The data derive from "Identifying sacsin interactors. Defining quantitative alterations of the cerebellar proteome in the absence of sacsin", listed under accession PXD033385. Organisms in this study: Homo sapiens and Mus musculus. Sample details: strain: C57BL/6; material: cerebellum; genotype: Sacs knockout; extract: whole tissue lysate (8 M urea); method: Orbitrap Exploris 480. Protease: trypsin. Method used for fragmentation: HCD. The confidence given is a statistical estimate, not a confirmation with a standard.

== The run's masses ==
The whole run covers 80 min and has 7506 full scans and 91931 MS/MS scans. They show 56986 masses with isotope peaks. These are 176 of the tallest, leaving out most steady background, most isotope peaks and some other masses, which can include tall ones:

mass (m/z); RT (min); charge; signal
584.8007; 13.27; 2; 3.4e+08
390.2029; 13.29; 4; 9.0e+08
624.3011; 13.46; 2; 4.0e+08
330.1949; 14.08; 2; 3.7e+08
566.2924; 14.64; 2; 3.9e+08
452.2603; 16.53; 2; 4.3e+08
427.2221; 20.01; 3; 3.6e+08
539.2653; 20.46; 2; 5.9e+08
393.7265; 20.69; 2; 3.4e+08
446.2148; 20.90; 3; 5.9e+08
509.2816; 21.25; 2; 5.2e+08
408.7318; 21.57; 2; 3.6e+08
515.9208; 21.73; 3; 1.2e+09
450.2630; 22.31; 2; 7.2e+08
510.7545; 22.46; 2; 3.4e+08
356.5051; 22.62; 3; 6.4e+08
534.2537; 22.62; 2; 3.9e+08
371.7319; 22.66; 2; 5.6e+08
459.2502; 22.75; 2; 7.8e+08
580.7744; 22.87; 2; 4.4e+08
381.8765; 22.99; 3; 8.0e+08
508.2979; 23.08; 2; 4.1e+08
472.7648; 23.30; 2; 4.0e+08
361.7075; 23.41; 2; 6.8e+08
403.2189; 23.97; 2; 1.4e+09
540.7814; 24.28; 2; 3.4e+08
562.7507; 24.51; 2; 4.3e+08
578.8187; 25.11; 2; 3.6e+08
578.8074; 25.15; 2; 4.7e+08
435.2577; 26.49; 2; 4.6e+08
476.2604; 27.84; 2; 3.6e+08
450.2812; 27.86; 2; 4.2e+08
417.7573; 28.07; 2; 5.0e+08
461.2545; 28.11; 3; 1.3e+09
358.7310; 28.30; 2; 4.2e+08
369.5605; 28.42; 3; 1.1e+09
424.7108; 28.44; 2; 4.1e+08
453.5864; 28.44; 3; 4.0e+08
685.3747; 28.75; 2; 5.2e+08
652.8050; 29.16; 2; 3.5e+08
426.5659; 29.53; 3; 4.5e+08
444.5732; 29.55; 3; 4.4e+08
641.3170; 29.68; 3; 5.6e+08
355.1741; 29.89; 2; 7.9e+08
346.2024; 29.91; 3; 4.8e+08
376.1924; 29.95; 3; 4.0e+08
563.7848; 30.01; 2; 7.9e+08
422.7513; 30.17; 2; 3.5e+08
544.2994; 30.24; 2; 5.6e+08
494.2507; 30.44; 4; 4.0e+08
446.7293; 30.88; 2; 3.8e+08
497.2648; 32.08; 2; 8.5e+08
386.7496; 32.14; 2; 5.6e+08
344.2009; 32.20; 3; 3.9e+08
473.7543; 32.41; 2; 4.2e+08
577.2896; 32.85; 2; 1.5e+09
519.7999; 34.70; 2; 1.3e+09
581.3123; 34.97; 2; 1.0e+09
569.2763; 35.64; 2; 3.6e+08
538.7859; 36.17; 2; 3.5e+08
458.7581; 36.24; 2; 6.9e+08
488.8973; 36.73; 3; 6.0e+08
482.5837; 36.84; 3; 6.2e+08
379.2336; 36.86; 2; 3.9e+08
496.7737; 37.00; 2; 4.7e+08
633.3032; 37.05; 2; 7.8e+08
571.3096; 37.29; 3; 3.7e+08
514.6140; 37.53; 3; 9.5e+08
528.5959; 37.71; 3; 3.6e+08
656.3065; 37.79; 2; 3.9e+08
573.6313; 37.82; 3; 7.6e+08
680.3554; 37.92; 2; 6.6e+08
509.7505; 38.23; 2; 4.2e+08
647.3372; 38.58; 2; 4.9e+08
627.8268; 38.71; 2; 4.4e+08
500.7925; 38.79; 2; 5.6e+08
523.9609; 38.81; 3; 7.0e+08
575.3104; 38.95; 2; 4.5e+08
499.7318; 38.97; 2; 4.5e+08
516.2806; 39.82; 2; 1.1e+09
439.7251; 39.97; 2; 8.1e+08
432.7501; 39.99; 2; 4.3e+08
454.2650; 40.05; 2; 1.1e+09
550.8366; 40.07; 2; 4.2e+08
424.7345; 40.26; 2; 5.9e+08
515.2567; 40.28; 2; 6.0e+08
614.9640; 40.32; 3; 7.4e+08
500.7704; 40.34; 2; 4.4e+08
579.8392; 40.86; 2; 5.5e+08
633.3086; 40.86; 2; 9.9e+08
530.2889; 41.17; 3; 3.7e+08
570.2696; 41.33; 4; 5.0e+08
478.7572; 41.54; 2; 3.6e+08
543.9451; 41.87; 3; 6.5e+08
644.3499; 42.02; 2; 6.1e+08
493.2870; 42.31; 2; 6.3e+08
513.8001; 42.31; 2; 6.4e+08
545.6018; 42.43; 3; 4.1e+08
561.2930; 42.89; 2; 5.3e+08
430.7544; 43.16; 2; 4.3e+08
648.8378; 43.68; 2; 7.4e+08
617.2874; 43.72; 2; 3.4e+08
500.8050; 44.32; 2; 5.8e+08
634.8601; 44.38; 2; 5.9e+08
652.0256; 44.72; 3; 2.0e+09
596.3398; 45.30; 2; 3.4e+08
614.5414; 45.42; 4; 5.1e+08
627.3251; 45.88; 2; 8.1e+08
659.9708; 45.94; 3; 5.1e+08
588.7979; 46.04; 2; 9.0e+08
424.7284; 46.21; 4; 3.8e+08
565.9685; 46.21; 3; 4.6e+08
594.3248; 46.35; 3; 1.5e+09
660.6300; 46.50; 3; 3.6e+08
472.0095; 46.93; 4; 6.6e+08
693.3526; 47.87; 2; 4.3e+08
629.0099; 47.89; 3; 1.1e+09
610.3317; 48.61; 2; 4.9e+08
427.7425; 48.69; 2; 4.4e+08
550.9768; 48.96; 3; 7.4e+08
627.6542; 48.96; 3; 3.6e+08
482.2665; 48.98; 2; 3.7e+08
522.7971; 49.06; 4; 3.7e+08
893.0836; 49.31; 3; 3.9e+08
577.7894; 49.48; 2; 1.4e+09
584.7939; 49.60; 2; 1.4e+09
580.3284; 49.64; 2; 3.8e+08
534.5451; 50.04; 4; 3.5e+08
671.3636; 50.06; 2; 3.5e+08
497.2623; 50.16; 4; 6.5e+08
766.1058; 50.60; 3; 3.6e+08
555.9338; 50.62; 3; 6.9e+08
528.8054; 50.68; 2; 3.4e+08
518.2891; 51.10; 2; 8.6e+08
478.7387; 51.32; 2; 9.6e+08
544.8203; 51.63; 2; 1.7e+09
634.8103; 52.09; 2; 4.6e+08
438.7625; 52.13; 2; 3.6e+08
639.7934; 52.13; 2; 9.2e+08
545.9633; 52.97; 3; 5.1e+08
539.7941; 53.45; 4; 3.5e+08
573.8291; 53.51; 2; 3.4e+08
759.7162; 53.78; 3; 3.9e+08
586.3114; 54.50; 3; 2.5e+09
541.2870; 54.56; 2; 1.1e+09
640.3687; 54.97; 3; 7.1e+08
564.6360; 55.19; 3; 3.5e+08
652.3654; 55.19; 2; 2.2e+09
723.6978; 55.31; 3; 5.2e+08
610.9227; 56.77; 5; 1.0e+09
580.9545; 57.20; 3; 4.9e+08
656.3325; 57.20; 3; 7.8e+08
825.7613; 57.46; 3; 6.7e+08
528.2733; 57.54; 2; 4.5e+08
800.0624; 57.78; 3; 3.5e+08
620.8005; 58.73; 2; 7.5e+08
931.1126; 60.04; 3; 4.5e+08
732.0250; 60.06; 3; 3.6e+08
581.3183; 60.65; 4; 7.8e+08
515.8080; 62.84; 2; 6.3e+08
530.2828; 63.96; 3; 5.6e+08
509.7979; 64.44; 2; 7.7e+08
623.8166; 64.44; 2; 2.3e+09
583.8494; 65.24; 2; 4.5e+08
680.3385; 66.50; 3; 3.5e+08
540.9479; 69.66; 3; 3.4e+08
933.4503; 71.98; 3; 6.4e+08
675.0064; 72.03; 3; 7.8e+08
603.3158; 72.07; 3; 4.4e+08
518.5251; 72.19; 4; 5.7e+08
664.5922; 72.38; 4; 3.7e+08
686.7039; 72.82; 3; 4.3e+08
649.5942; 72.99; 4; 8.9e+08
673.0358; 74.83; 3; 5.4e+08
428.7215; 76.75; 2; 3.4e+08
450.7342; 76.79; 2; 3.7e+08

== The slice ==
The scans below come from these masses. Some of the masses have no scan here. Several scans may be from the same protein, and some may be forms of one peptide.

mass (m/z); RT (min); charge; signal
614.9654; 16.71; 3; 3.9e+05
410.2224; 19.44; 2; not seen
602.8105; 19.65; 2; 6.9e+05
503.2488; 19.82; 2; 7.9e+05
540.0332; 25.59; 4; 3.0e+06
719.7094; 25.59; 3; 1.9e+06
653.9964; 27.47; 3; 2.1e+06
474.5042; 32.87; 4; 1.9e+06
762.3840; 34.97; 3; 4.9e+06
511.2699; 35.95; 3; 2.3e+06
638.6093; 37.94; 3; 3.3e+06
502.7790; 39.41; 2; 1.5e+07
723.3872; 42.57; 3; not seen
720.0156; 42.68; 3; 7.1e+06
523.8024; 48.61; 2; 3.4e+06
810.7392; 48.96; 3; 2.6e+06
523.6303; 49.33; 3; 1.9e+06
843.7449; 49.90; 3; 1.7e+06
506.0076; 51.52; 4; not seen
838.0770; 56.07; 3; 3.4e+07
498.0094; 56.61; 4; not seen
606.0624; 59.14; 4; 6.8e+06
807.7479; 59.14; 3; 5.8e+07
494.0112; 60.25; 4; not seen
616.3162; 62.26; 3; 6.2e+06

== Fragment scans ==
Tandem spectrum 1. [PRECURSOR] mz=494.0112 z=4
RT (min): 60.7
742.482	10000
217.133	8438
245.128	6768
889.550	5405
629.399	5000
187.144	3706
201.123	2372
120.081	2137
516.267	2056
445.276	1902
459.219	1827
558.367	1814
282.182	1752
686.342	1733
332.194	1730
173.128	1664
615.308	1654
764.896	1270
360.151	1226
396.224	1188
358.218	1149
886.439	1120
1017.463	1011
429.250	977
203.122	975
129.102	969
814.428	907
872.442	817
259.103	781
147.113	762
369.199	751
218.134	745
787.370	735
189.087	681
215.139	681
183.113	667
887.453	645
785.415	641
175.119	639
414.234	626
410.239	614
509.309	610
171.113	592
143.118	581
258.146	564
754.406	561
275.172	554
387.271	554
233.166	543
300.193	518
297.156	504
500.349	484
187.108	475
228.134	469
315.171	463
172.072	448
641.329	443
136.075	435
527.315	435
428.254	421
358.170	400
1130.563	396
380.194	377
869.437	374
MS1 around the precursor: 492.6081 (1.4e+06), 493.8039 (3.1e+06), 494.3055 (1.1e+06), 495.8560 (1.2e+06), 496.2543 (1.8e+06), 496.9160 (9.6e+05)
Assigned peaks:
* 175.119 = y1 +R
* 369.199 = y3 +GH
* 516.267 = y4 +F
* 764.896 = y13²⁺
* 814.428 = y14²⁺ +V
* 215.139 = b2 +TL
* 187.144 = a2
* 120.081 = immonium F
Possible identities:
1. TLMVGDRLETDILFGHR [0.90]
Source protein: Chronophin (Pdxp, P60487) (or a close relative)

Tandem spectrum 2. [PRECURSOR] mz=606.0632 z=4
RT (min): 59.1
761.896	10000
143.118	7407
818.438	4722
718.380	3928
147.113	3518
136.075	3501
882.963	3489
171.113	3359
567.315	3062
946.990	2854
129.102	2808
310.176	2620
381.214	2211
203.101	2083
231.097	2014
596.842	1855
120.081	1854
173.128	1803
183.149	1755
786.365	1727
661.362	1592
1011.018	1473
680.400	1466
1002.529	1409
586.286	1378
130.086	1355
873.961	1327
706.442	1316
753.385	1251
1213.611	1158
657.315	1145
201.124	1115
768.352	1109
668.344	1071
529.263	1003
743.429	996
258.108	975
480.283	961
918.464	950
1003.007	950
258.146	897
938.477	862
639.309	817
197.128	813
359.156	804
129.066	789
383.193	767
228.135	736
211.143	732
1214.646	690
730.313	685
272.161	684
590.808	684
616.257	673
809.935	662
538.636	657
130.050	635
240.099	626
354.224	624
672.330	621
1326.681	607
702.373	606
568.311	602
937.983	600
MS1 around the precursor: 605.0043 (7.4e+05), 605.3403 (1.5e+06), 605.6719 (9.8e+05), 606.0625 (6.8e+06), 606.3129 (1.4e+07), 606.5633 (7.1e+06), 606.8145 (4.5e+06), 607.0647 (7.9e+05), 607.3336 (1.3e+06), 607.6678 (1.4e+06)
Assigned peaks:
* 147.113 = y1 +K
* 310.176 = y2 +Y
* 381.214 = y3 +A
* 480.283 = y4 +V
* 567.315 = y5 +S
* 680.400 = y6 +L
* 596.842 = y10²⁺
* 661.362 = y11²⁺ +E
* 718.380 = y12²⁺ +N
* 761.896 = y13²⁺ +S
* 818.438 = y14²⁺ +L
* 882.963 = y15²⁺ +E
* 946.990 = y17²⁺ +GA
* 1011.018 = y18²⁺ +Q
* 171.113 = b2 +AV
* 272.161 = b3 +T
* 529.263 = b5 +EQ
* 586.286 = b6 +G
* 657.315 = b7 +A
* 786.365 = b8 +E
* 129.102 = y1-H2O
* 130.086 = y1-NH3
* 753.385 = y13-NH3²⁺
* 809.935 = y14-NH3²⁺
* 873.961 = y15-H2O²⁺
* 937.983 = y17-H2O²⁺
* 938.477 = y17-NH3²⁺
* 383.193 = b4-H2O
* 639.309 = b7-H2O
* 768.352 = b8-H2O
* 143.118 = a2
* 129.066 = internal GA
* 173.128 = internal VT-CO
* 201.124 = internal VT
* 203.101 = internal TE-CO
* 228.135 = internal NL
* 231.097 = internal TE
* 240.099 = internal EQ-H2O
* 258.108 = internal EQ
* 258.146 = internal SVA
* 359.156 = internal TEQ
* 136.075 = immonium Y
Possible identities:
1. AVTEQGAELSNEERNLLSVAYK [0.99]
Source protein: 14-3-3 protein theta (Ywhaq, P68254)

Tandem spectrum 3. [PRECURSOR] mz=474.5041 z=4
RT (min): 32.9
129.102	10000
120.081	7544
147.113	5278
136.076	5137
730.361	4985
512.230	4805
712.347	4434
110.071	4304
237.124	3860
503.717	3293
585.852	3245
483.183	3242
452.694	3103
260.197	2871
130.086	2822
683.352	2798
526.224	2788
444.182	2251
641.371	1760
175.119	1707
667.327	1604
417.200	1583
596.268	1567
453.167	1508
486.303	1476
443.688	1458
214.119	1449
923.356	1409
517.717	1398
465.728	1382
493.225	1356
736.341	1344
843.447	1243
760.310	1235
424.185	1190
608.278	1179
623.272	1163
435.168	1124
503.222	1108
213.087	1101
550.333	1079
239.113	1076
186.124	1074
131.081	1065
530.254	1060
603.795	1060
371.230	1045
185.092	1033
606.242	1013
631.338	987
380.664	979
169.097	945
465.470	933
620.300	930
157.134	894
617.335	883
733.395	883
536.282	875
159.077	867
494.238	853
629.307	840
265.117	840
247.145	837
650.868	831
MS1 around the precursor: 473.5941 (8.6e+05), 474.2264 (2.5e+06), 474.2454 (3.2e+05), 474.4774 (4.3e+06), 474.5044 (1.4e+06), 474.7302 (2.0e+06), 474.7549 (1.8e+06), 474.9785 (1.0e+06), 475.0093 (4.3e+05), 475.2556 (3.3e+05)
Assigned peaks:
* 147.113 = y1 +K
* 486.303 = y8²⁺
* 550.333 = y9²⁺ +Q
* 585.852 = y10²⁺ +A
* 239.113 = b2 +TH
* 483.183 = b4 +ED
* 596.268 = b5 +I
* 129.102 = y1-H2O
* 130.086 = y1-NH3
* 641.371 = y11-H2O²⁺
* 110.071 = immonium H
Possible identities:
1. THEDIEAQIREIQGKK [0.90]
Source protein: Splicing factor 3B subunit 1 (Sf3b1, Q99NB9)

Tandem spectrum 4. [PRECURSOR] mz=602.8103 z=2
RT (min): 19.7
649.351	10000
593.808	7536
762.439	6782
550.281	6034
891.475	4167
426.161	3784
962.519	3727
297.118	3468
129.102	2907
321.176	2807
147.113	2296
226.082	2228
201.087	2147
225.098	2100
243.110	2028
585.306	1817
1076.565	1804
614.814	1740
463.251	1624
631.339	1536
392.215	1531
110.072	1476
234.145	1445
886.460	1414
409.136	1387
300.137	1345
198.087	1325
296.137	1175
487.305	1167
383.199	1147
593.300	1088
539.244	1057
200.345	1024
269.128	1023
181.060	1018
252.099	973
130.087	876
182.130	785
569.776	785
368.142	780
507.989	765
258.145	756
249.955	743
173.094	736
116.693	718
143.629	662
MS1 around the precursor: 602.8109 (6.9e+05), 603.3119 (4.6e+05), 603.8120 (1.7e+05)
Assigned peaks:
* 147.113 = y1 +K
* 234.145 = y2 +S
* 321.176 = y3 +S
* 392.215 = y4 +A
* 463.251 = y5 +A
* 550.281 = y6 +S
* 649.351 = y7 +V
* 762.439 = y8 +I
* 891.475 = y9 +E
* 962.519 = y10 +A
* 1076.565 = y11 +N
* 243.110 = b2 +QN
* 129.102 = y1-H2O
* 130.087 = y1-NH3
* 631.339 = y7-H2O
* 225.098 = b2-H2O
* 226.082 = b2-NH3
* 296.137 = b3-H2O
* 297.118 = b3-NH3
* 426.161 = b4-NH3
* 539.244 = b5-NH3
* 593.808 = precursor-H2O²⁺
* 173.094 = internal AE-CO
* 201.087 = internal AE
* 258.145 = internal VSA
Possible identities:
1. QNAEIVSAASSK [0.99]
Source protein: Nuclear receptor coactivator 7 (Ncoa7, Q6DFV7)

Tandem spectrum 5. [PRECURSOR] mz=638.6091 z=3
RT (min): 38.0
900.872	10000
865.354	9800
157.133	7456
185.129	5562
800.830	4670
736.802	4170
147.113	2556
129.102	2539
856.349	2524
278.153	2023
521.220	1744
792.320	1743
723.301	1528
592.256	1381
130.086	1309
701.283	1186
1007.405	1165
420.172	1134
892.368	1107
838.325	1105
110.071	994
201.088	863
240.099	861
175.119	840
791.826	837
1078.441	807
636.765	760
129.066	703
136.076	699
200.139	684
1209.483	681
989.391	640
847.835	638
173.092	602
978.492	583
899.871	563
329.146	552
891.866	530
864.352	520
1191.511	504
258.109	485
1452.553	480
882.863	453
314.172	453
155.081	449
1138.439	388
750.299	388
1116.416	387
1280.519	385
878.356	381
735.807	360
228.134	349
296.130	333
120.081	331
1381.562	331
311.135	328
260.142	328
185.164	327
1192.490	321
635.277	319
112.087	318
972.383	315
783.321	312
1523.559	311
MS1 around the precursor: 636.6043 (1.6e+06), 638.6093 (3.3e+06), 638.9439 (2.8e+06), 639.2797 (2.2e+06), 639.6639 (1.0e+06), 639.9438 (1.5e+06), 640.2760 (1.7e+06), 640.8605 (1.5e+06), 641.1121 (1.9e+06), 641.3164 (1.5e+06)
Assigned peaks:
* 147.113 = y1 +K
* 278.153 = y2 +M
* 521.220 = y4 +T[Dehydrated]C[Carbamidomethyl]
* 592.256 = y5 +A
* 723.301 = y6 +M
* 838.325 = y7 +D
* 1116.416 = y9 +YD
* 636.765 = y10²⁺ +R
* 701.283 = y11²⁺ +E
* 736.802 = y12²⁺ +A
* 800.830 = y13²⁺ +Q
* 865.354 = y14²⁺ +E
* 900.872 = y15²⁺ +A
* 185.129 = b2 +LA
* 314.172 = b3 +E
* 129.102 = y1-H2O
* 130.086 = y1-NH3
* 260.142 = y2-H2O
* 420.172 = y3-H2O
* 791.826 = y13-H2O²⁺
* 792.320 = y13-NH3²⁺
* 856.349 = y14-H2O²⁺
* 891.866 = y15-H2O²⁺
* 157.133 = a2
* 155.081 = internal AT[Dehydrated]
* 173.092 = internal AE-CO
* 201.088 = internal AE
* 240.099 = internal EQ-H2O
* 258.109 = internal EQ
* 311.135 = internal AEQ-H2O
* 329.146 = internal AEQ
* 112.087 = immonium R-NH3
* 136.076 = immonium Y
* 892.368 = y15-H2O²⁺ iso1
Possible identities:
1. LAEQAERYDDMAT[Dehydrated]C[Carbamidomethyl]MK [0.90]
Source protein: 14-3-3 protein theta (Ywhaq, P68254)

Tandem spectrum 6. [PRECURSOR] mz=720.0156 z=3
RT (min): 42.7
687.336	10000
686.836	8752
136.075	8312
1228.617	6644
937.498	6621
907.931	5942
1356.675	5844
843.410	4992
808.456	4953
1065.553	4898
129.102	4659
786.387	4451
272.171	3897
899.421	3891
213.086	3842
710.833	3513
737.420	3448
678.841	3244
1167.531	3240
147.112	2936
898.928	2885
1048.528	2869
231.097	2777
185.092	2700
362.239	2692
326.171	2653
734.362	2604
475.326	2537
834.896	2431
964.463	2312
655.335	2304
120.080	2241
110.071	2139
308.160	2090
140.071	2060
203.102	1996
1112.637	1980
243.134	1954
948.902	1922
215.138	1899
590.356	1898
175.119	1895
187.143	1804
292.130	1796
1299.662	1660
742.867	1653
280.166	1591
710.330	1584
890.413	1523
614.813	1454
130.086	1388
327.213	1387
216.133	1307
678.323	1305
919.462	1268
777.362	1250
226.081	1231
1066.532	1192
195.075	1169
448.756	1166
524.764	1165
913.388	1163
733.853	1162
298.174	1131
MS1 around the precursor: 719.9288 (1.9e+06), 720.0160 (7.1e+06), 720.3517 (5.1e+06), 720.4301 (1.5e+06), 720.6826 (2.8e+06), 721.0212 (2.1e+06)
Assigned peaks:
* 147.112 = y1 +K
* 362.239 = y3 +SK
* 475.326 = y4 +I
* 590.356 = y5 +D
* 737.420 = y6 +F
* 808.456 = y7 +A
* 937.498 = y8 +E
* 1065.553 = y9 +Q
* 1228.617 = y10 +Y
* 614.813 = y10²⁺
* 1299.662 = y11 +A
* 1356.675 = y12 +G
* 678.841 = y12²⁺
* 742.867 = y13²⁺ +Q
* 786.387 = y14²⁺ +S
* 843.410 = y15²⁺ +N
* 907.931 = y16²⁺ +E
* 964.463 = y17²⁺ +I
* 231.097 = b2 +Q[Deamidated]T
* 129.102 = y1-H2O
* 130.086 = y1-NH3
* 1048.528 = y9-NH3
* 524.764 = y9-NH3²⁺
* 734.362 = y13-NH3²⁺
* 834.896 = y15-NH3²⁺
* 898.928 = y16-H2O²⁺
* 899.421 = y16-NH3²⁺
* 213.086 = b2-H2O
* 326.171 = b3-H2O
* 913.388 = b9-NH3
* 203.102 = a2
* 187.143 = internal TI-CO
* 215.138 = internal TI
* 216.133 = internal SK
* 243.134 = internal IE
* 292.130 = internal YQ
* 120.080 = immonium F
* 136.075 = immonium Y
Possible identities:
1. Q[Deamidated]TIENSQGAYQEAFDISKK [0.98]
Source protein: 14-3-3 protein theta (Ywhaq, P68254)

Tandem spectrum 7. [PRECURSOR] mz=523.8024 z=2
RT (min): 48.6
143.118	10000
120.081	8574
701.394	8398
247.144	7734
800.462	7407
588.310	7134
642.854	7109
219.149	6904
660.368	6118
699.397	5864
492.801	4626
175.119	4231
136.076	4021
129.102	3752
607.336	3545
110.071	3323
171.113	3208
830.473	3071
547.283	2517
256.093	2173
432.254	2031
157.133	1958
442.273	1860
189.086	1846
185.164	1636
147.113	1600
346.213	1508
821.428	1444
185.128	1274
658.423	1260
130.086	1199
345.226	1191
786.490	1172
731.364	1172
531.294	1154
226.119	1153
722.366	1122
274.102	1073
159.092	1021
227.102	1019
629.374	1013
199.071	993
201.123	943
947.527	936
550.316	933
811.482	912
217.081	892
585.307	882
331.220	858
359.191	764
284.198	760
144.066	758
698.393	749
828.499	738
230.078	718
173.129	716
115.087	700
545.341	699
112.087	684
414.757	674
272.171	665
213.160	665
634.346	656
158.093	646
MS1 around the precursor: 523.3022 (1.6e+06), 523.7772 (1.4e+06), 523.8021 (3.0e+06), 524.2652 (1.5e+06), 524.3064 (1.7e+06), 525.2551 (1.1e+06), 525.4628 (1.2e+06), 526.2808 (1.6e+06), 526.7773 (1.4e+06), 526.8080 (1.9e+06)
Assigned peaks:
* 175.119 = y1 +R
* 345.226 = y3 +GL
* 531.294 = y5 +GE
* 588.310 = y6 +G
* 701.394 = y7 +L
* 800.462 = y8 +V
* 947.527 = y9 +F
* 247.144 = b2 +VF
* 346.213 = b3 +V
* 158.093 = y1-NH3
* 219.149 = a2
* 112.087 = immonium R-NH3
* 120.081 = immonium F
Possible identities:
1. VFVLGGEGLR [0.99]
Source protein: Chronophin (Pdxp, P60487)

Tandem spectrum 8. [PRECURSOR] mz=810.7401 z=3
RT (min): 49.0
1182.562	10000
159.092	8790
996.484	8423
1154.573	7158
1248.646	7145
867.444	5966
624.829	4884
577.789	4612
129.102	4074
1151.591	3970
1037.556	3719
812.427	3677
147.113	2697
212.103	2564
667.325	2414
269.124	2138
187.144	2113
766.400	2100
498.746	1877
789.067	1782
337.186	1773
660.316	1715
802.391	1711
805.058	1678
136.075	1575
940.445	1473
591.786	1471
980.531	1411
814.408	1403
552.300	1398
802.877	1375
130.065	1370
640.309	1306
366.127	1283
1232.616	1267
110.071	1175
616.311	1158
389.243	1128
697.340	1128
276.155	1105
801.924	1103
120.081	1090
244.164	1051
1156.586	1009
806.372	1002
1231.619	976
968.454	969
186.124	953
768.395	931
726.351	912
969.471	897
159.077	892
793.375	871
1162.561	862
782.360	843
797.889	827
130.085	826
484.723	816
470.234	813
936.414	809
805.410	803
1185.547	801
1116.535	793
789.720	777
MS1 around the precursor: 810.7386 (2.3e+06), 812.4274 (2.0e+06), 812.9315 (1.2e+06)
Assigned peaks:
* 147.113 = y1 +K
* 276.155 = y2 +E
* 389.243 = y3 +L
* 552.300 = y4 +Y
* 667.325 = y5 +D
* 766.400 = y6 +V
* 867.444 = y7 +T
* 980.531 = y8 +L
* 1037.556 = y9 +G
* 1151.591 = y10 +N
* 1248.646 = y11 +P
* 624.829 = y11²⁺
* 470.234 = b9²⁺
* 996.484 = b10 +G
* 498.746 = b10²⁺
* 1182.562 = b11 +W
* 591.786 = b11²⁺
* 640.309 = b12²⁺ +P
* 697.340 = b13²⁺ +N
* 129.102 = y1-H2O
* 130.085 = y1-NH3
* 1231.619 = y11-NH3
* 616.311 = y11-NH3²⁺
* 1156.586 = y21-NH3²⁺
* 187.144 = a2
* 1154.573 = a11
* 805.058 = precursor-NH3³⁺
* 159.077 = internal TG
* 212.103 = internal PN
* 269.124 = internal PNG
* 110.071 = immonium H
* 136.075 = immonium Y
* 159.092 = immonium W
* 1232.616 = y11-NH3 iso1
Possible identities:
1. TIHRETGSGGWPNGLTVDYLEK [0.99]
Source protein: Prolow-density lipoprotein receptor-related protein 1 (Lrp1, Q91ZX7)

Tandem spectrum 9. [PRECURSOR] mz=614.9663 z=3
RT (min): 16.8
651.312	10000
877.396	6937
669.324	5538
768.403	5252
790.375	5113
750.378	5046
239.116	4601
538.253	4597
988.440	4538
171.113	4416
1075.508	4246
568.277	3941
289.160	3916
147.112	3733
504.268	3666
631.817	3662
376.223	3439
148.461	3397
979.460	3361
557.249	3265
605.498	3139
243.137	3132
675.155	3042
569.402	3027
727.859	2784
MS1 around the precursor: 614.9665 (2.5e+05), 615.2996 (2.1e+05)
Assigned peaks:
* 147.112 = y1 +K
* 376.223 = y3 +TQ
* 504.268 = y4 +Q
* 790.375 = y7 +NGD
* 877.396 = y8 +S
* 1075.508 = y10 +PT
* 538.253 = y10²⁺
* 239.116 = b2 +TH
* 568.277 = b5 +TEV
* 669.324 = b6 +T
* 768.403 = b7 +V
* 651.312 = b6-H2O
* 750.378 = b7-H2O
Possible identities:
1. THTEVTVPTSNGDQTQK [0.99]
Source protein: Protein 4.1 (Epb41, P48193)

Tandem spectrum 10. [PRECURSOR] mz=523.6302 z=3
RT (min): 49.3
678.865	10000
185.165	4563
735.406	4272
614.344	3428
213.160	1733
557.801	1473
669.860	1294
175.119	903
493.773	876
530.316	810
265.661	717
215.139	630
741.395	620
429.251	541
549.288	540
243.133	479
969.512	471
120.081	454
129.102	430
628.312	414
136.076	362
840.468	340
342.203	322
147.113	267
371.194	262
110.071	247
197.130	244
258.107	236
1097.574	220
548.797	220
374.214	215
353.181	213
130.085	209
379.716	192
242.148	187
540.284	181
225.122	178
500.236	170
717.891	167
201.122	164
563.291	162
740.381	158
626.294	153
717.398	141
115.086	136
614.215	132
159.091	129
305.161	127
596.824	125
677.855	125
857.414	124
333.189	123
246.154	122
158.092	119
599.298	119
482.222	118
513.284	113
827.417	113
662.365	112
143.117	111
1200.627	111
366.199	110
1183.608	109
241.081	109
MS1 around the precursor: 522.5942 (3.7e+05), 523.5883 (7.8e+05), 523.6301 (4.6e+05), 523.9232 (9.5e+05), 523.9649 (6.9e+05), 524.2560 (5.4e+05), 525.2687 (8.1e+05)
Assigned peaks:
* 175.119 = y1 +R
* 246.154 = y2 +A
* 374.214 = y3 +Q
* 530.316 = y4 +R
* 265.661 = y4²⁺
* 379.716 = y6²⁺ +ID
* 429.251 = y7²⁺ +V
* 493.773 = y8²⁺ +E
* 557.801 = y9²⁺ +Q
* 614.344 = y10²⁺ +L
* 678.865 = y11²⁺ +E
* 735.406 = y12²⁺ +L
* 213.160 = b2 +VL
* 342.203 = b3 +E
* 662.365 = b11²⁺
* 158.092 = y1-NH3
* 513.284 = y4-NH3
* 628.312 = y5-NH3
* 741.395 = y6-NH3
* 840.468 = y7-NH3
* 969.512 = y8-NH3
* 1097.574 = y9-NH3
* 548.797 = y9-H2O²⁺
* 549.288 = y9-NH3²⁺
* 669.860 = y11-H2O²⁺
* 185.165 = a2
* 215.139 = internal LE-CO
* 225.122 = internal LE-H2O
* 242.148 = internal LQ
* 243.133 = internal LE
* 258.107 = internal QE
* 353.181 = internal ELQ-H2O
* 371.194 = internal ELQ
* 500.236 = internal ELQE
Possible identities:
1. VLELQEVIDRQAR [0.99]
Source protein: Liprin-alpha 1 (Ppfia1, B8QI33)

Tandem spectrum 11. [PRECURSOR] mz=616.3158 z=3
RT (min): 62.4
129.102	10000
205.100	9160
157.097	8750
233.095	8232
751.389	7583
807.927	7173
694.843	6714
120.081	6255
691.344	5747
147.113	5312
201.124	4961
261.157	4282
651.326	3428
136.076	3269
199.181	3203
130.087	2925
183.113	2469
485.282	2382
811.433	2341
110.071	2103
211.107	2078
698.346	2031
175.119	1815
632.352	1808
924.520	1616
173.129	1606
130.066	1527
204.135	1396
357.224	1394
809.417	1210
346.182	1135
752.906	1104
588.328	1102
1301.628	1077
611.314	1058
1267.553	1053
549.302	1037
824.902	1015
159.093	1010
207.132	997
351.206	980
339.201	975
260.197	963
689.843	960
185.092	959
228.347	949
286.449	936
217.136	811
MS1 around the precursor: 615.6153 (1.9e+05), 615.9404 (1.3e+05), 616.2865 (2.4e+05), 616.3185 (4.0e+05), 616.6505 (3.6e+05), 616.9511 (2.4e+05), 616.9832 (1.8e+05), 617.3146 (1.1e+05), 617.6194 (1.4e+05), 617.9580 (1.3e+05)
Assigned peaks:
* 147.113 = y1 +K
* 204.135 = y2 +G
* 261.157 = y3 +G
* 691.344 = y7
* 1301.628 = y12
* 651.326 = y12²⁺
* 694.843 = y13²⁺ +S
* 751.389 = y14²⁺ +I
* 807.927 = y15²⁺ +I
* 233.095 = b2 +TM
* 346.182 = b3 +I
* 129.102 = y1-H2O
* 130.087 = y1-NH3
* 205.100 = a2
* 157.097 = internal SP-CO
* 173.129 = internal IS-CO
* 183.113 = internal IS-H2O
* 185.092 = internal SP
* 201.124 = internal IS
* 611.314 = internal PERLD
* 120.081 = immonium F
Possible identities:
1. TMIISPERLDPFADGGK [0.99]
Source protein: Splicing factor 3B subunit 1 (Sf3b1, Q99NB9)

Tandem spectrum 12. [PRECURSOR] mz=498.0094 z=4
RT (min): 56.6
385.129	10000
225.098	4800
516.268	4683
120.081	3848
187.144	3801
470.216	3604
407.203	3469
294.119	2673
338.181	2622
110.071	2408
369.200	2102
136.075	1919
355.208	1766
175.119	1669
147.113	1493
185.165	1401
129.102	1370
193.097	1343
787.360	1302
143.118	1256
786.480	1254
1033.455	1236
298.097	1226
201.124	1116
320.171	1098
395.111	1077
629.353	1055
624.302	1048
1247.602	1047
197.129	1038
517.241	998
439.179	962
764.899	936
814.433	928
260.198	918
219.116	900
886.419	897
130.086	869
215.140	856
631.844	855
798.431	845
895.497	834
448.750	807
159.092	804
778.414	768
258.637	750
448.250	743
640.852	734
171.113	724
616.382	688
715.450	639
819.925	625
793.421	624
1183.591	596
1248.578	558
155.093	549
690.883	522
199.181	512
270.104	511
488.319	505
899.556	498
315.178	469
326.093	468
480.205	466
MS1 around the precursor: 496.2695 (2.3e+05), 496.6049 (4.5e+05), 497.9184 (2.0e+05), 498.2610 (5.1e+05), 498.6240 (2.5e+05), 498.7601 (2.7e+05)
Against scan 1, this peptide measures about 15.99 Da heavier. Recurring here: that scan's b2, y1, y3, y4, y13²⁺ and y14²⁺.
Assigned peaks:
* 175.119 = y1 +R
* 369.200 = y3 +GH
* 516.268 = y4 +F
* 258.637 = y4²⁺
* 629.353 = y5 +L
* 315.178 = y5²⁺
* 764.899 = y13²⁺
* 814.433 = y14²⁺ +V
* 215.140 = b2 +TL
* 1247.602 = b11
* 624.302 = b11²⁺
* 197.129 = b2-H2O
* 1183.591 = b11-CH4SO
* 187.144 = a2
* 110.071 = immonium H
* 120.081 = immonium F
Possible identities:
1. TLM[Oxidation]VGDRLETDILFGHR [0.99]
Source protein: Chronophin (Pdxp, P60487) (or a close relative)

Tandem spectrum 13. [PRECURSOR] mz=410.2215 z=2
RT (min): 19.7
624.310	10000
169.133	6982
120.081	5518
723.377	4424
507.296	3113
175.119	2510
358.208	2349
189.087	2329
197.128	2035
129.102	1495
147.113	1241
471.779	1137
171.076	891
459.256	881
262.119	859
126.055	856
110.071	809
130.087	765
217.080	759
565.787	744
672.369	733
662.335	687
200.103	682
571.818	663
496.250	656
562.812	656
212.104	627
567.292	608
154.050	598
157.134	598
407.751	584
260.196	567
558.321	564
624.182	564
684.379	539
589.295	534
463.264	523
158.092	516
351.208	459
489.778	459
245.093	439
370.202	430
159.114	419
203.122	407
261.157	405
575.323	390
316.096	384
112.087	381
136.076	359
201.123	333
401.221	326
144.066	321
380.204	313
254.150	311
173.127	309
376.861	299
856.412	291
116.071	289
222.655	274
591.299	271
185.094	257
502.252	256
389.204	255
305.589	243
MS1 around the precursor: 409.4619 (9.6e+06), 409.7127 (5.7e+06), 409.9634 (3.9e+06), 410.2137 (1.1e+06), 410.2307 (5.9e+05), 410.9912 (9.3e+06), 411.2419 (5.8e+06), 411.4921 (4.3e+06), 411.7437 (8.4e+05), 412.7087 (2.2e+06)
Assigned peaks:
* 147.113 = y1 +K
* 261.157 = y2 +N
* 358.208 = y3 +P
* 459.256 = y4 +T
* 558.321 = y5 +V
* 672.369 = y6 +N
* 262.119 = b2 +FN
* 129.102 = y1-H2O
* 130.087 = y1-NH3
* 245.093 = b2-NH3
* 401.221 = precursor-H2O²⁺
* 120.081 = immonium F
Possible identities:
1. FNVTPNK [0.99]
Source protein: Nuclear receptor coactivator 7 (Ncoa7, Q6DFV7)

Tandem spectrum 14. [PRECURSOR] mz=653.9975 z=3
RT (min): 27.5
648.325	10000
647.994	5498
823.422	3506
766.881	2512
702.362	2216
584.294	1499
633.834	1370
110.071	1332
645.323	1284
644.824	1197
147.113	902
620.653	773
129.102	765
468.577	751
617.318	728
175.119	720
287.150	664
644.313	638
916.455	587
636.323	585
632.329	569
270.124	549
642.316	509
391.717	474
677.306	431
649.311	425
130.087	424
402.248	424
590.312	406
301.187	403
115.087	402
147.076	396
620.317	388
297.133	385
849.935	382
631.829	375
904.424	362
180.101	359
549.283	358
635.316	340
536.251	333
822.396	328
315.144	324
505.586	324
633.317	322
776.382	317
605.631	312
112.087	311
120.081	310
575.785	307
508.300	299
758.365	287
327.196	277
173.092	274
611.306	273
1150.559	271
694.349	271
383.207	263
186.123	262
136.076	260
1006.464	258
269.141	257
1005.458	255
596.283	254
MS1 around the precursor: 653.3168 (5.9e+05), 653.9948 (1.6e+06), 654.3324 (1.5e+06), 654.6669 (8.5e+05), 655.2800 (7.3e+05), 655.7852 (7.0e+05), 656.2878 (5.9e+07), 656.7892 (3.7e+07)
Assigned peaks:
* 175.119 = y1 +R
* 327.196 = y5²⁺
* 391.717 = y6²⁺ +E
* 584.294 = y9²⁺ +QQE
* 633.834 = y10²⁺ +V
* 702.362 = y11²⁺ +H
* 766.881 = y12²⁺ +E
* 823.422 = y13²⁺ +L
* 549.283 = y13³⁺
* 916.455 = y14²⁺ +W
* 315.144 = b2 +QW
* 508.300 = y4-NH3
* 383.207 = y6-NH3²⁺
* 1150.559 = y9-NH3
* 575.785 = y9-NH3²⁺
* 758.365 = y12-NH3²⁺
* 297.133 = b2-H2O
* 677.306 = b5-NH3
* 904.424 = b7-NH3
* 287.150 = a2
* 647.994 = precursor-H2O³⁺
* 648.325 = precursor-NH3³⁺
* 110.071 = immonium H
* 112.087 = immonium R-NH3
Possible identities:
1. QWLEHVQQEEQPRPR [0.99]
Source protein: Intersectin-1 (Itsn1, Q9Z0R4)

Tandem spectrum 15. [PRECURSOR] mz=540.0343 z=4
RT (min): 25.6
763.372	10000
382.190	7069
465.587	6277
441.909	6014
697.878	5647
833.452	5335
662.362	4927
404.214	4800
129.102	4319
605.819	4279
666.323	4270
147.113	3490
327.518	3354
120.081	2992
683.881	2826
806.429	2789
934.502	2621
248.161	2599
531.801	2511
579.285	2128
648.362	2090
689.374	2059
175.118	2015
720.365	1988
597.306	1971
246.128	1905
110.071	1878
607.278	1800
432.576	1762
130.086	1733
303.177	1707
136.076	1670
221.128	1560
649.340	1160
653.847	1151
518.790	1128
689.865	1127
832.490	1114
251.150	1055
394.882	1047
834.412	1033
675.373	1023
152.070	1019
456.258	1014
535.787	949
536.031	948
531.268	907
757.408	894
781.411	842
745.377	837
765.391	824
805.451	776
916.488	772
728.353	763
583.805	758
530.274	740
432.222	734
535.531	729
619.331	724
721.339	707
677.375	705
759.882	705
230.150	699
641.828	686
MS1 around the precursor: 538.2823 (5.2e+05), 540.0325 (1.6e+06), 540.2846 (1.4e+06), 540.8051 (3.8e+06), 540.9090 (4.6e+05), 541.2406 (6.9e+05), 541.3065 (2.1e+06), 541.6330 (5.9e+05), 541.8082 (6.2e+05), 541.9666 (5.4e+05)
Assigned peaks:
* 175.118 = y1 +R
* 303.177 = y2 +Q
* 432.222 = y3 +E
* 579.285 = y4 +F
* 666.323 = y5 +S
* 763.372 = y6 +P
* 382.190 = y6²⁺
* 834.412 = y7 +A
* 327.518 = b8³⁺
* 605.819 = b10²⁺ +TE
* 404.214 = b10³⁺
* 662.362 = b11²⁺ +L
* 441.909 = b11³⁺
* 697.878 = b12²⁺ +A
* 465.587 = b12³⁺
* 597.306 = b10-NH3²⁺
* 653.847 = b11-NH3²⁺
* 781.411 = b14-NH3²⁺
* 535.531 = precursor-H2O⁴⁺
* 456.258 = internal LERG
* 120.081 = immonium F
* 535.787 = precursor-H2O⁴⁺ iso1
Possible identities:
1. RRPLERGDTELAPSFEQR [0.99]
Source protein: Capping protein, Arp2/3 and myosin-I linker protein 2 (Carmil2, Q3V3V9)

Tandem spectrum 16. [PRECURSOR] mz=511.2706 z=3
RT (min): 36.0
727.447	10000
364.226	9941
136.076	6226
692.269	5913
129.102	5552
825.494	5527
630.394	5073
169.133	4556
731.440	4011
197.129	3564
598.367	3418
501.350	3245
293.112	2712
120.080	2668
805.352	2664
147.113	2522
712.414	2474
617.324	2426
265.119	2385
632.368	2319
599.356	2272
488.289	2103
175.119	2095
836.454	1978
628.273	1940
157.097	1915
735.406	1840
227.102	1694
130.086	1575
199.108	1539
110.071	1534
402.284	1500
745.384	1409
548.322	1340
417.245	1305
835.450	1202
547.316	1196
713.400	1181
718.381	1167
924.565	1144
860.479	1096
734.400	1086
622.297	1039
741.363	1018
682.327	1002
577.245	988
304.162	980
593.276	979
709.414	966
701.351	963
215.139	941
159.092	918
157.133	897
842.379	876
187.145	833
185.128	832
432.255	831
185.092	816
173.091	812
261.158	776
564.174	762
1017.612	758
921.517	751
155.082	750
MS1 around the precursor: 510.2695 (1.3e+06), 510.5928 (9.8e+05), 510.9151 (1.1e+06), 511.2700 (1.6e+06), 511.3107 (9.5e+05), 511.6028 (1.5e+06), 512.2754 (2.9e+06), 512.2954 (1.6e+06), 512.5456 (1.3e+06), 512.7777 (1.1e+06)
Assigned peaks:
* 147.113 = y1 +K
* 402.284 = y3 +VR
* 501.350 = y4 +V
* 630.394 = y5 +E
* 727.447 = y6 +P
* 364.226 = y6²⁺
* 577.245 = b4
* 692.269 = b5 +D
* 805.352 = b6 +L
* 129.102 = y1-H2O
* 130.086 = y1-NH3
* 628.273 = b5-CH4SO
* 564.174 = internal M[Oxidation]WDD
* 159.092 = immonium W
Possible identities:
1. KM[Oxidation]WDDLPEVVRK [0.99]
Source protein: D-beta-hydroxybutyrate dehydrogenase, mitochondrial (Bdh1, Q80XN0)

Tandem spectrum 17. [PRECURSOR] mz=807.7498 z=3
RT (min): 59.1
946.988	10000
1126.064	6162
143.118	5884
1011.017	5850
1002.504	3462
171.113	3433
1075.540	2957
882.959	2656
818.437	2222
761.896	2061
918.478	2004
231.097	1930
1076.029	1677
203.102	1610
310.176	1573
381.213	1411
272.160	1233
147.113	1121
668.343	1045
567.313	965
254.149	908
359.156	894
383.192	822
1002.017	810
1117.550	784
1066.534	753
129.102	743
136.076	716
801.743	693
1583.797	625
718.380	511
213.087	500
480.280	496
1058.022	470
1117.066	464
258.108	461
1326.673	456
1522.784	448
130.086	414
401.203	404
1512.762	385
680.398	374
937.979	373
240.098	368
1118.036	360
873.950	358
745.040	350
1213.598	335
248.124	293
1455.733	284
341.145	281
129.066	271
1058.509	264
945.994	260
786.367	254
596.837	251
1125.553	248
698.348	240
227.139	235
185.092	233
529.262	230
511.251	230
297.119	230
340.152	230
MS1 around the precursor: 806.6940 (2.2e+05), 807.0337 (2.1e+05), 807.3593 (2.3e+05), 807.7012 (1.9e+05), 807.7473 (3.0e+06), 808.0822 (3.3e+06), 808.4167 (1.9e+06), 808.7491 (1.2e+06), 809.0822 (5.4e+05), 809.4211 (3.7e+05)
Same neutral mass as scan 2, at another charge and at about the same time. Recurring here: that scan's y6, y10²⁺, y12²⁺, y13²⁺, y14²⁺, y15²⁺, y17²⁺ and y18²⁺.
Assigned peaks:
* 147.113 = y1 +K
* 310.176 = y2 +Y
* 381.213 = y3 +A
* 480.280 = y4 +V
* 567.313 = y5 +S
* 680.398 = y6 +L
* 596.837 = y10²⁺
* 718.380 = y12²⁺ +NE
* 1522.784 = y13 +S
* 761.896 = y13²⁺
* 818.437 = y14²⁺ +L
* 882.959 = y15²⁺ +E
* 918.478 = y16²⁺ +A
* 946.988 = y17²⁺ +G
* 1011.017 = y18²⁺ +Q
* 1075.540 = y19²⁺ +E
* 1126.064 = y20²⁺ +T
* 171.113 = b2 +AV
* 272.160 = b3 +T
* 401.203 = b4 +E
* 529.262 = b5 +Q
* 786.367 = b8 +GAE
* 129.102 = y1-H2O
* 130.086 = y1-NH3
* 873.950 = y15-H2O²⁺
* 937.979 = y17-H2O²⁺
* 1002.017 = y18-H2O²⁺
* 1002.504 = y18-NH3²⁺
* 1066.534 = y19-H2O²⁺
* 1117.066 = y20-H2O²⁺
* 1117.550 = y20-NH3²⁺
* 254.149 = b3-H2O
* 383.192 = b4-H2O
* 511.251 = b5-H2O
* 143.118 = a2
* 801.743 = precursor-H2O³⁺
* 129.066 = internal GA
* 203.102 = internal TE-CO
* 213.087 = internal TE-H2O
* 231.097 = internal TE
* 240.098 = internal EQ-H2O
* 258.108 = internal EQ
* 341.145 = internal TEQ-H2O
* 359.156 = internal TEQ
* 136.076 = immonium Y
Possible identities:
1. AVTEQGAELSNEERNLLSVAYK [0.99]
Source protein: 14-3-3 protein theta (Ywhaq, P68254)

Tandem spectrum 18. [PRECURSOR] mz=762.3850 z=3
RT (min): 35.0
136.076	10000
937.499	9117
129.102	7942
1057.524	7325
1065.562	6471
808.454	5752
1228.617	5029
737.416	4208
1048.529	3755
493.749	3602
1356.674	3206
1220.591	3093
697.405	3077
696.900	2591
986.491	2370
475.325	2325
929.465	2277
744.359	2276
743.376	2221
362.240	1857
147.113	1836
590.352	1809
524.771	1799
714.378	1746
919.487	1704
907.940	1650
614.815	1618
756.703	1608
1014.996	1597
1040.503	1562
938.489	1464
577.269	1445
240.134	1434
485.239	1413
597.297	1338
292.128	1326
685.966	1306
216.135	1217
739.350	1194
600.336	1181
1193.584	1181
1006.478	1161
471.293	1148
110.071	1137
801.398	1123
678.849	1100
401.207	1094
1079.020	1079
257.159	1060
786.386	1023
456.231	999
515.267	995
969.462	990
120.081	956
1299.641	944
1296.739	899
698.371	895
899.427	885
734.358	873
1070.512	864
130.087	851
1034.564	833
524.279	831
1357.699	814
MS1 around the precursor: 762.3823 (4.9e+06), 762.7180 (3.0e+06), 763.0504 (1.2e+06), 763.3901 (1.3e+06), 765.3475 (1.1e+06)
Compared with scan 6, the neutral mass is about 127.11 Da heavier. Shared peaks include that scan's y9, y10, y10²⁺, y11, y12, y12²⁺, y14²⁺ and y16²⁺.
Assigned peaks:
* 147.113 = y1 +K
* 362.240 = y3 +SK
* 475.325 = y4 +I
* 590.352 = y5 +D
* 737.416 = y6 +F
* 808.454 = y7 +A
* 937.499 = y8 +E
* 1065.562 = y9 +Q
* 1228.617 = y10 +Y
* 614.815 = y10²⁺
* 1299.641 = y11 +A
* 1356.674 = y12 +G
* 678.849 = y12²⁺
* 786.386 = y14²⁺ +SQ
* 907.940 = y16²⁺ +EN
* 1014.996 = y18²⁺ +TI
* 1079.020 = y19²⁺ +Q
* 257.159 = b2 +KQ
* 471.293 = b4 +TI
* 600.336 = b5 +E
* 714.378 = b6 +N
* 801.398 = b7 +S
* 401.207 = b7²⁺
* 929.465 = b8 +Q
* 986.491 = b9 +G
* 493.749 = b9²⁺
* 1057.524 = b10 +A
* 1220.591 = b11 +Y
* 739.350 = b13²⁺ +QE
* 129.102 = y1-H2O
* 130.087 = y1-NH3
* 919.487 = y8-H2O
* 1048.529 = y9-NH3
* 524.279 = y9-H2O²⁺
* 524.771 = y9-NH3²⁺
* 734.358 = y13-NH3²⁺
* 899.427 = y16-NH3²⁺
* 1006.478 = y18-NH3²⁺
* 1070.512 = y19-NH3²⁺
* 240.134 = b2-NH3
* 120.081 = b2-H2O²⁺
* 456.231 = b8-H2O²⁺
* 969.462 = b9-NH3
* 485.239 = b9-NH3²⁺
* 1040.503 = b10-NH3
* 756.703 = precursor-NH3³⁺
* 216.135 = internal SK
* 292.128 = internal YQ
* 136.076 = immonium Y
Possible identities:
1. KQTIENSQGAYQEAFDISKK [0.99]
Source protein: 14-3-3 protein theta (Ywhaq, P68254)

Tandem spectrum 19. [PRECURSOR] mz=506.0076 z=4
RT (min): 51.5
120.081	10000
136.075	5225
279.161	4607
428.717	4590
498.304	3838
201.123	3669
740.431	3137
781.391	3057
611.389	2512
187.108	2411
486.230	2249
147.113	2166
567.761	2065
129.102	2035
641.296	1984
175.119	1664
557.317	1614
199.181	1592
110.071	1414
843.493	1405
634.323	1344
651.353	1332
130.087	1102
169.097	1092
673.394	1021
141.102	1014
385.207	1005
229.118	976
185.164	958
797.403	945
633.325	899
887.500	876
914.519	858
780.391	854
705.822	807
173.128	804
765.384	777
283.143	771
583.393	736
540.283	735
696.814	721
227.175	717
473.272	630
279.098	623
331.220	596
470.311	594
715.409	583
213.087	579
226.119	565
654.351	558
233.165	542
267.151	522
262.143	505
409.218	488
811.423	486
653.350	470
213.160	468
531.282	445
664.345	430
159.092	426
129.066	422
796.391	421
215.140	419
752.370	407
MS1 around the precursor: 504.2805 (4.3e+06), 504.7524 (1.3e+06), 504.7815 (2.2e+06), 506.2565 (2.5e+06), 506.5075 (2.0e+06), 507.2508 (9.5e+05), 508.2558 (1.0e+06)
Assigned peaks:
* 175.119 = y1 +R
* 331.220 = y2 +R
* 557.317 = y4 +PE
* 279.161 = y4²⁺
* 428.717 = y7²⁺ +SPD
* 486.230 = y8²⁺ +D
* 567.761 = y9²⁺ +Y
* 641.296 = y10²⁺ +F
* 705.822 = y11²⁺ +E
* 498.304 = b4
* 611.389 = b5 +I
* 740.431 = b6 +E
* 887.500 = b7 +F
* 781.391 = b13²⁺
* 540.283 = y4-NH3
* 752.370 = y6-NH3
* 696.814 = y11-H2O²⁺
* 470.311 = a4
* 583.393 = a5
* 199.181 = internal LL-CO
* 213.087 = internal PD
* 227.175 = internal LL
* 279.098 = internal YD
* 120.081 = immonium F
* 136.075 = immonium Y
Possible identities:
1. DRLLIEFYDSPDPERR [0.99]
Source protein: 1-acyl-sn-glycerol-3-phosphate acyltransferase epsilon (Agpat5, Q9D1E8)

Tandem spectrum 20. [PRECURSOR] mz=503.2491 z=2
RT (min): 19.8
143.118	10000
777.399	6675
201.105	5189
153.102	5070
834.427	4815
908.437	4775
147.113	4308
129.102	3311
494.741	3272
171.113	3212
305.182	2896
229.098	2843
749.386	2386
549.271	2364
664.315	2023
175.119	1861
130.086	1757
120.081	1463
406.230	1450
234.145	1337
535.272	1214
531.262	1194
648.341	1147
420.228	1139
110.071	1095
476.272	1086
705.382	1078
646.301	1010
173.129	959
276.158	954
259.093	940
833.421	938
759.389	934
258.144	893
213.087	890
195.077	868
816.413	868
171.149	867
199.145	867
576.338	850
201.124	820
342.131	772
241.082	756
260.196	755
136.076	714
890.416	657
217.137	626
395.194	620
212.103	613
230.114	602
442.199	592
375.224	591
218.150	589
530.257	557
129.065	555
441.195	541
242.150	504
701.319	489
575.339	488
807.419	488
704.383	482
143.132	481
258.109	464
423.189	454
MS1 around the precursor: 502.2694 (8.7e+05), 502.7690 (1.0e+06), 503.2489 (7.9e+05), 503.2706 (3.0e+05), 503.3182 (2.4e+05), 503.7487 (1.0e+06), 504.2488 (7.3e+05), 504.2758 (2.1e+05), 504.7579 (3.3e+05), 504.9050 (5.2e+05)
Assigned peaks:
* 147.113 = y1 +K
* 234.145 = y2 +S
* 305.182 = y3 +A
* 406.230 = y4 +T
* 535.272 = y5 +E
* 664.315 = y6 +E
* 777.399 = y7 +L
* 908.437 = y8 +M
* 229.098 = b2 +PM
* 701.319 = b6
* 129.102 = y1-H2O
* 130.086 = y1-NH3
* 646.301 = y6-H2O
* 759.389 = y7-H2O
* 201.105 = a2
* 494.741 = precursor-NH3²⁺
Possible identities:
1. PMLEETASK [0.99]
Source protein: Epidermal growth factor receptor substrate 15 (Eps15, P42567)

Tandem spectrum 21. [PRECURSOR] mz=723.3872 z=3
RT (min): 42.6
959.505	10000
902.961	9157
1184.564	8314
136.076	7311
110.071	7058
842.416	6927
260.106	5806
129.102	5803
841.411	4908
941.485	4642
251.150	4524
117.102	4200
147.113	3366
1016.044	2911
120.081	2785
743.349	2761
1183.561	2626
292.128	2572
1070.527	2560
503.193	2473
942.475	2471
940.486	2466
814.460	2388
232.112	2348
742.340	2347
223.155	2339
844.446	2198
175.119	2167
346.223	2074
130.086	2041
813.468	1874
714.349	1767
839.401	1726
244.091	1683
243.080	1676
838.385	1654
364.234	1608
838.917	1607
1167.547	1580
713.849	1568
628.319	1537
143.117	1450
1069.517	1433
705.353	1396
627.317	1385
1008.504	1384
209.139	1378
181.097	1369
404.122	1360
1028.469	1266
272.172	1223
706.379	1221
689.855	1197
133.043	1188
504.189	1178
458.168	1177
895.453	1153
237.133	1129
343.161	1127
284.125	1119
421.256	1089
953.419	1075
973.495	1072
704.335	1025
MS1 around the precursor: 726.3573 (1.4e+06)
Assigned peaks:
* 147.113 = y1 +K
* 1008.504 = y8
* 689.855 = y11²⁺ +RVD
* 902.961 = y15²⁺
* 959.505 = y16²⁺ +L
* 1016.044 = y17²⁺ +L
* 251.150 = b2 +HL
* 364.234 = b3 +L
* 129.102 = y1-H2O
* 130.086 = y1-NH3
* 346.223 = b3-H2O
* 223.155 = a2
* 110.071 = immonium H
* 120.081 = immonium F
Possible identities:
1. HLLPLTDRVDSFNEEVRK [0.90]
Source protein: Integrin beta-5 (Itgb5, O70309)

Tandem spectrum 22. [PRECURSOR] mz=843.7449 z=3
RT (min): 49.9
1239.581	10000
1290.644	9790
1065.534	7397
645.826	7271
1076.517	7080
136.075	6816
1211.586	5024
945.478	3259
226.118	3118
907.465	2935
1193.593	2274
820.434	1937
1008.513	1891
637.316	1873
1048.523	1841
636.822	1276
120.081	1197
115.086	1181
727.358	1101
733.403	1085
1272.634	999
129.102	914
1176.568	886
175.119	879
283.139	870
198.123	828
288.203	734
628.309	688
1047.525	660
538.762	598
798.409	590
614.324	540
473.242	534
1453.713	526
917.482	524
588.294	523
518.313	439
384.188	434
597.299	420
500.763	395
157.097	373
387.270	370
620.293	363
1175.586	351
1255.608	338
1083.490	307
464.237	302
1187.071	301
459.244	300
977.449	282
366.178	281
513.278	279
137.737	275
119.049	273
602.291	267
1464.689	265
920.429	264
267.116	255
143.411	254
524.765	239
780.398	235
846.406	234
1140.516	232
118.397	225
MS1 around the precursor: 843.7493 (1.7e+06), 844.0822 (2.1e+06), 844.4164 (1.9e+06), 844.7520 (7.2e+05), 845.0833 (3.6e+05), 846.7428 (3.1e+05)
Assigned peaks: none made
Possible identities: no peptide assigned

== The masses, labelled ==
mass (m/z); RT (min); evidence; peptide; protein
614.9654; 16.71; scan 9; THTEVTVPTSNGDQTQK; Epb41
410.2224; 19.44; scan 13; FNVTPNK; Ncoa7
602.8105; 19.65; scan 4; QNAEIVSAASSK; Ncoa7
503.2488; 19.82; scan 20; PMLEETASK; Eps15
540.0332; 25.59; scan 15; RRPLERGDTELAPSFEQR; Carmil2
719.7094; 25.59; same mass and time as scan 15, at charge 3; RRPLERGDTELAPSFEQR; Carmil2
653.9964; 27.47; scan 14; QWLEHVQQEEQPRPR; Itsn1
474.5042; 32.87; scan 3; THEDIEAQIREIQGKK; Sf3b1
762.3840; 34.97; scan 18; KQTIENSQGAYQEAFDISKK; Ywhaq
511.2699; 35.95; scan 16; KM[Oxidation]WDDLPEVVRK; Bdh1
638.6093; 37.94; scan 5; LAEQAERYDDMAT[Dehydrated]C[Carbamidomethyl]MK; Ywhaq
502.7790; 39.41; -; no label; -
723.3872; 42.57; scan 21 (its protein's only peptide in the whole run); HLLPLTDRVDSFNEEVRK; Itgb5 (rests on one peptide)
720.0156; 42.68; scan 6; Q[Deamidated]TIENSQGAYQEAFDISKK; Ywhaq
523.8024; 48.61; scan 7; VFVLGGEGLR; Pdxp
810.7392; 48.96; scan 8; TIHRETGSGGWPNGLTVDYLEK; Lrp1
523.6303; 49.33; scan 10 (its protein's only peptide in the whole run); VLELQEVIDRQAR; Ppfia1 (rests on one peptide)
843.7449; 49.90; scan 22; no label; -
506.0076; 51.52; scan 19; DRLLIEFYDSPDPERR; Agpat5
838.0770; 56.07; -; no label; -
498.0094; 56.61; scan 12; TLM[Oxidation]VGDRLETDILFGHR; Pdxp (or a close relative)
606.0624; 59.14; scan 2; AVTEQGAELSNEERNLLSVAYK; Ywhaq
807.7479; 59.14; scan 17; AVTEQGAELSNEERNLLSVAYK; Ywhaq
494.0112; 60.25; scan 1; TLMVGDRLETDILFGHR; Pdxp (or a close relative)
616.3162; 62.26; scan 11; TMIISPERLDPFADGGK; Sf3b1

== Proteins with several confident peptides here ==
- Scans 1, 7 and 12: 2 peptides of Chronophin (Pdxp, P60487). These scans cover residues 110-119 and 229-245 of its 292 residues. 1 of the peptides could also come from a close relative.
- Scans 2, 5, 6, 17 and 18: 4 peptides of 14-3-3 protein theta (Ywhaq, P68254). These scans cover residues 12-49 and 139-158 of its 245 residues.
- Scans 3 and 11: 2 peptides of Splicing factor 3B subunit 1 (Sf3b1, Q99NB9). These scans cover residues 7-22 and 125-141 of its 1304 residues.
- Scans 4 and 13: 2 peptides of Nuclear receptor coactivator 7 (Ncoa7, Q6DFV7). These scans cover residues 29-40 and 134-140 of its 943 residues.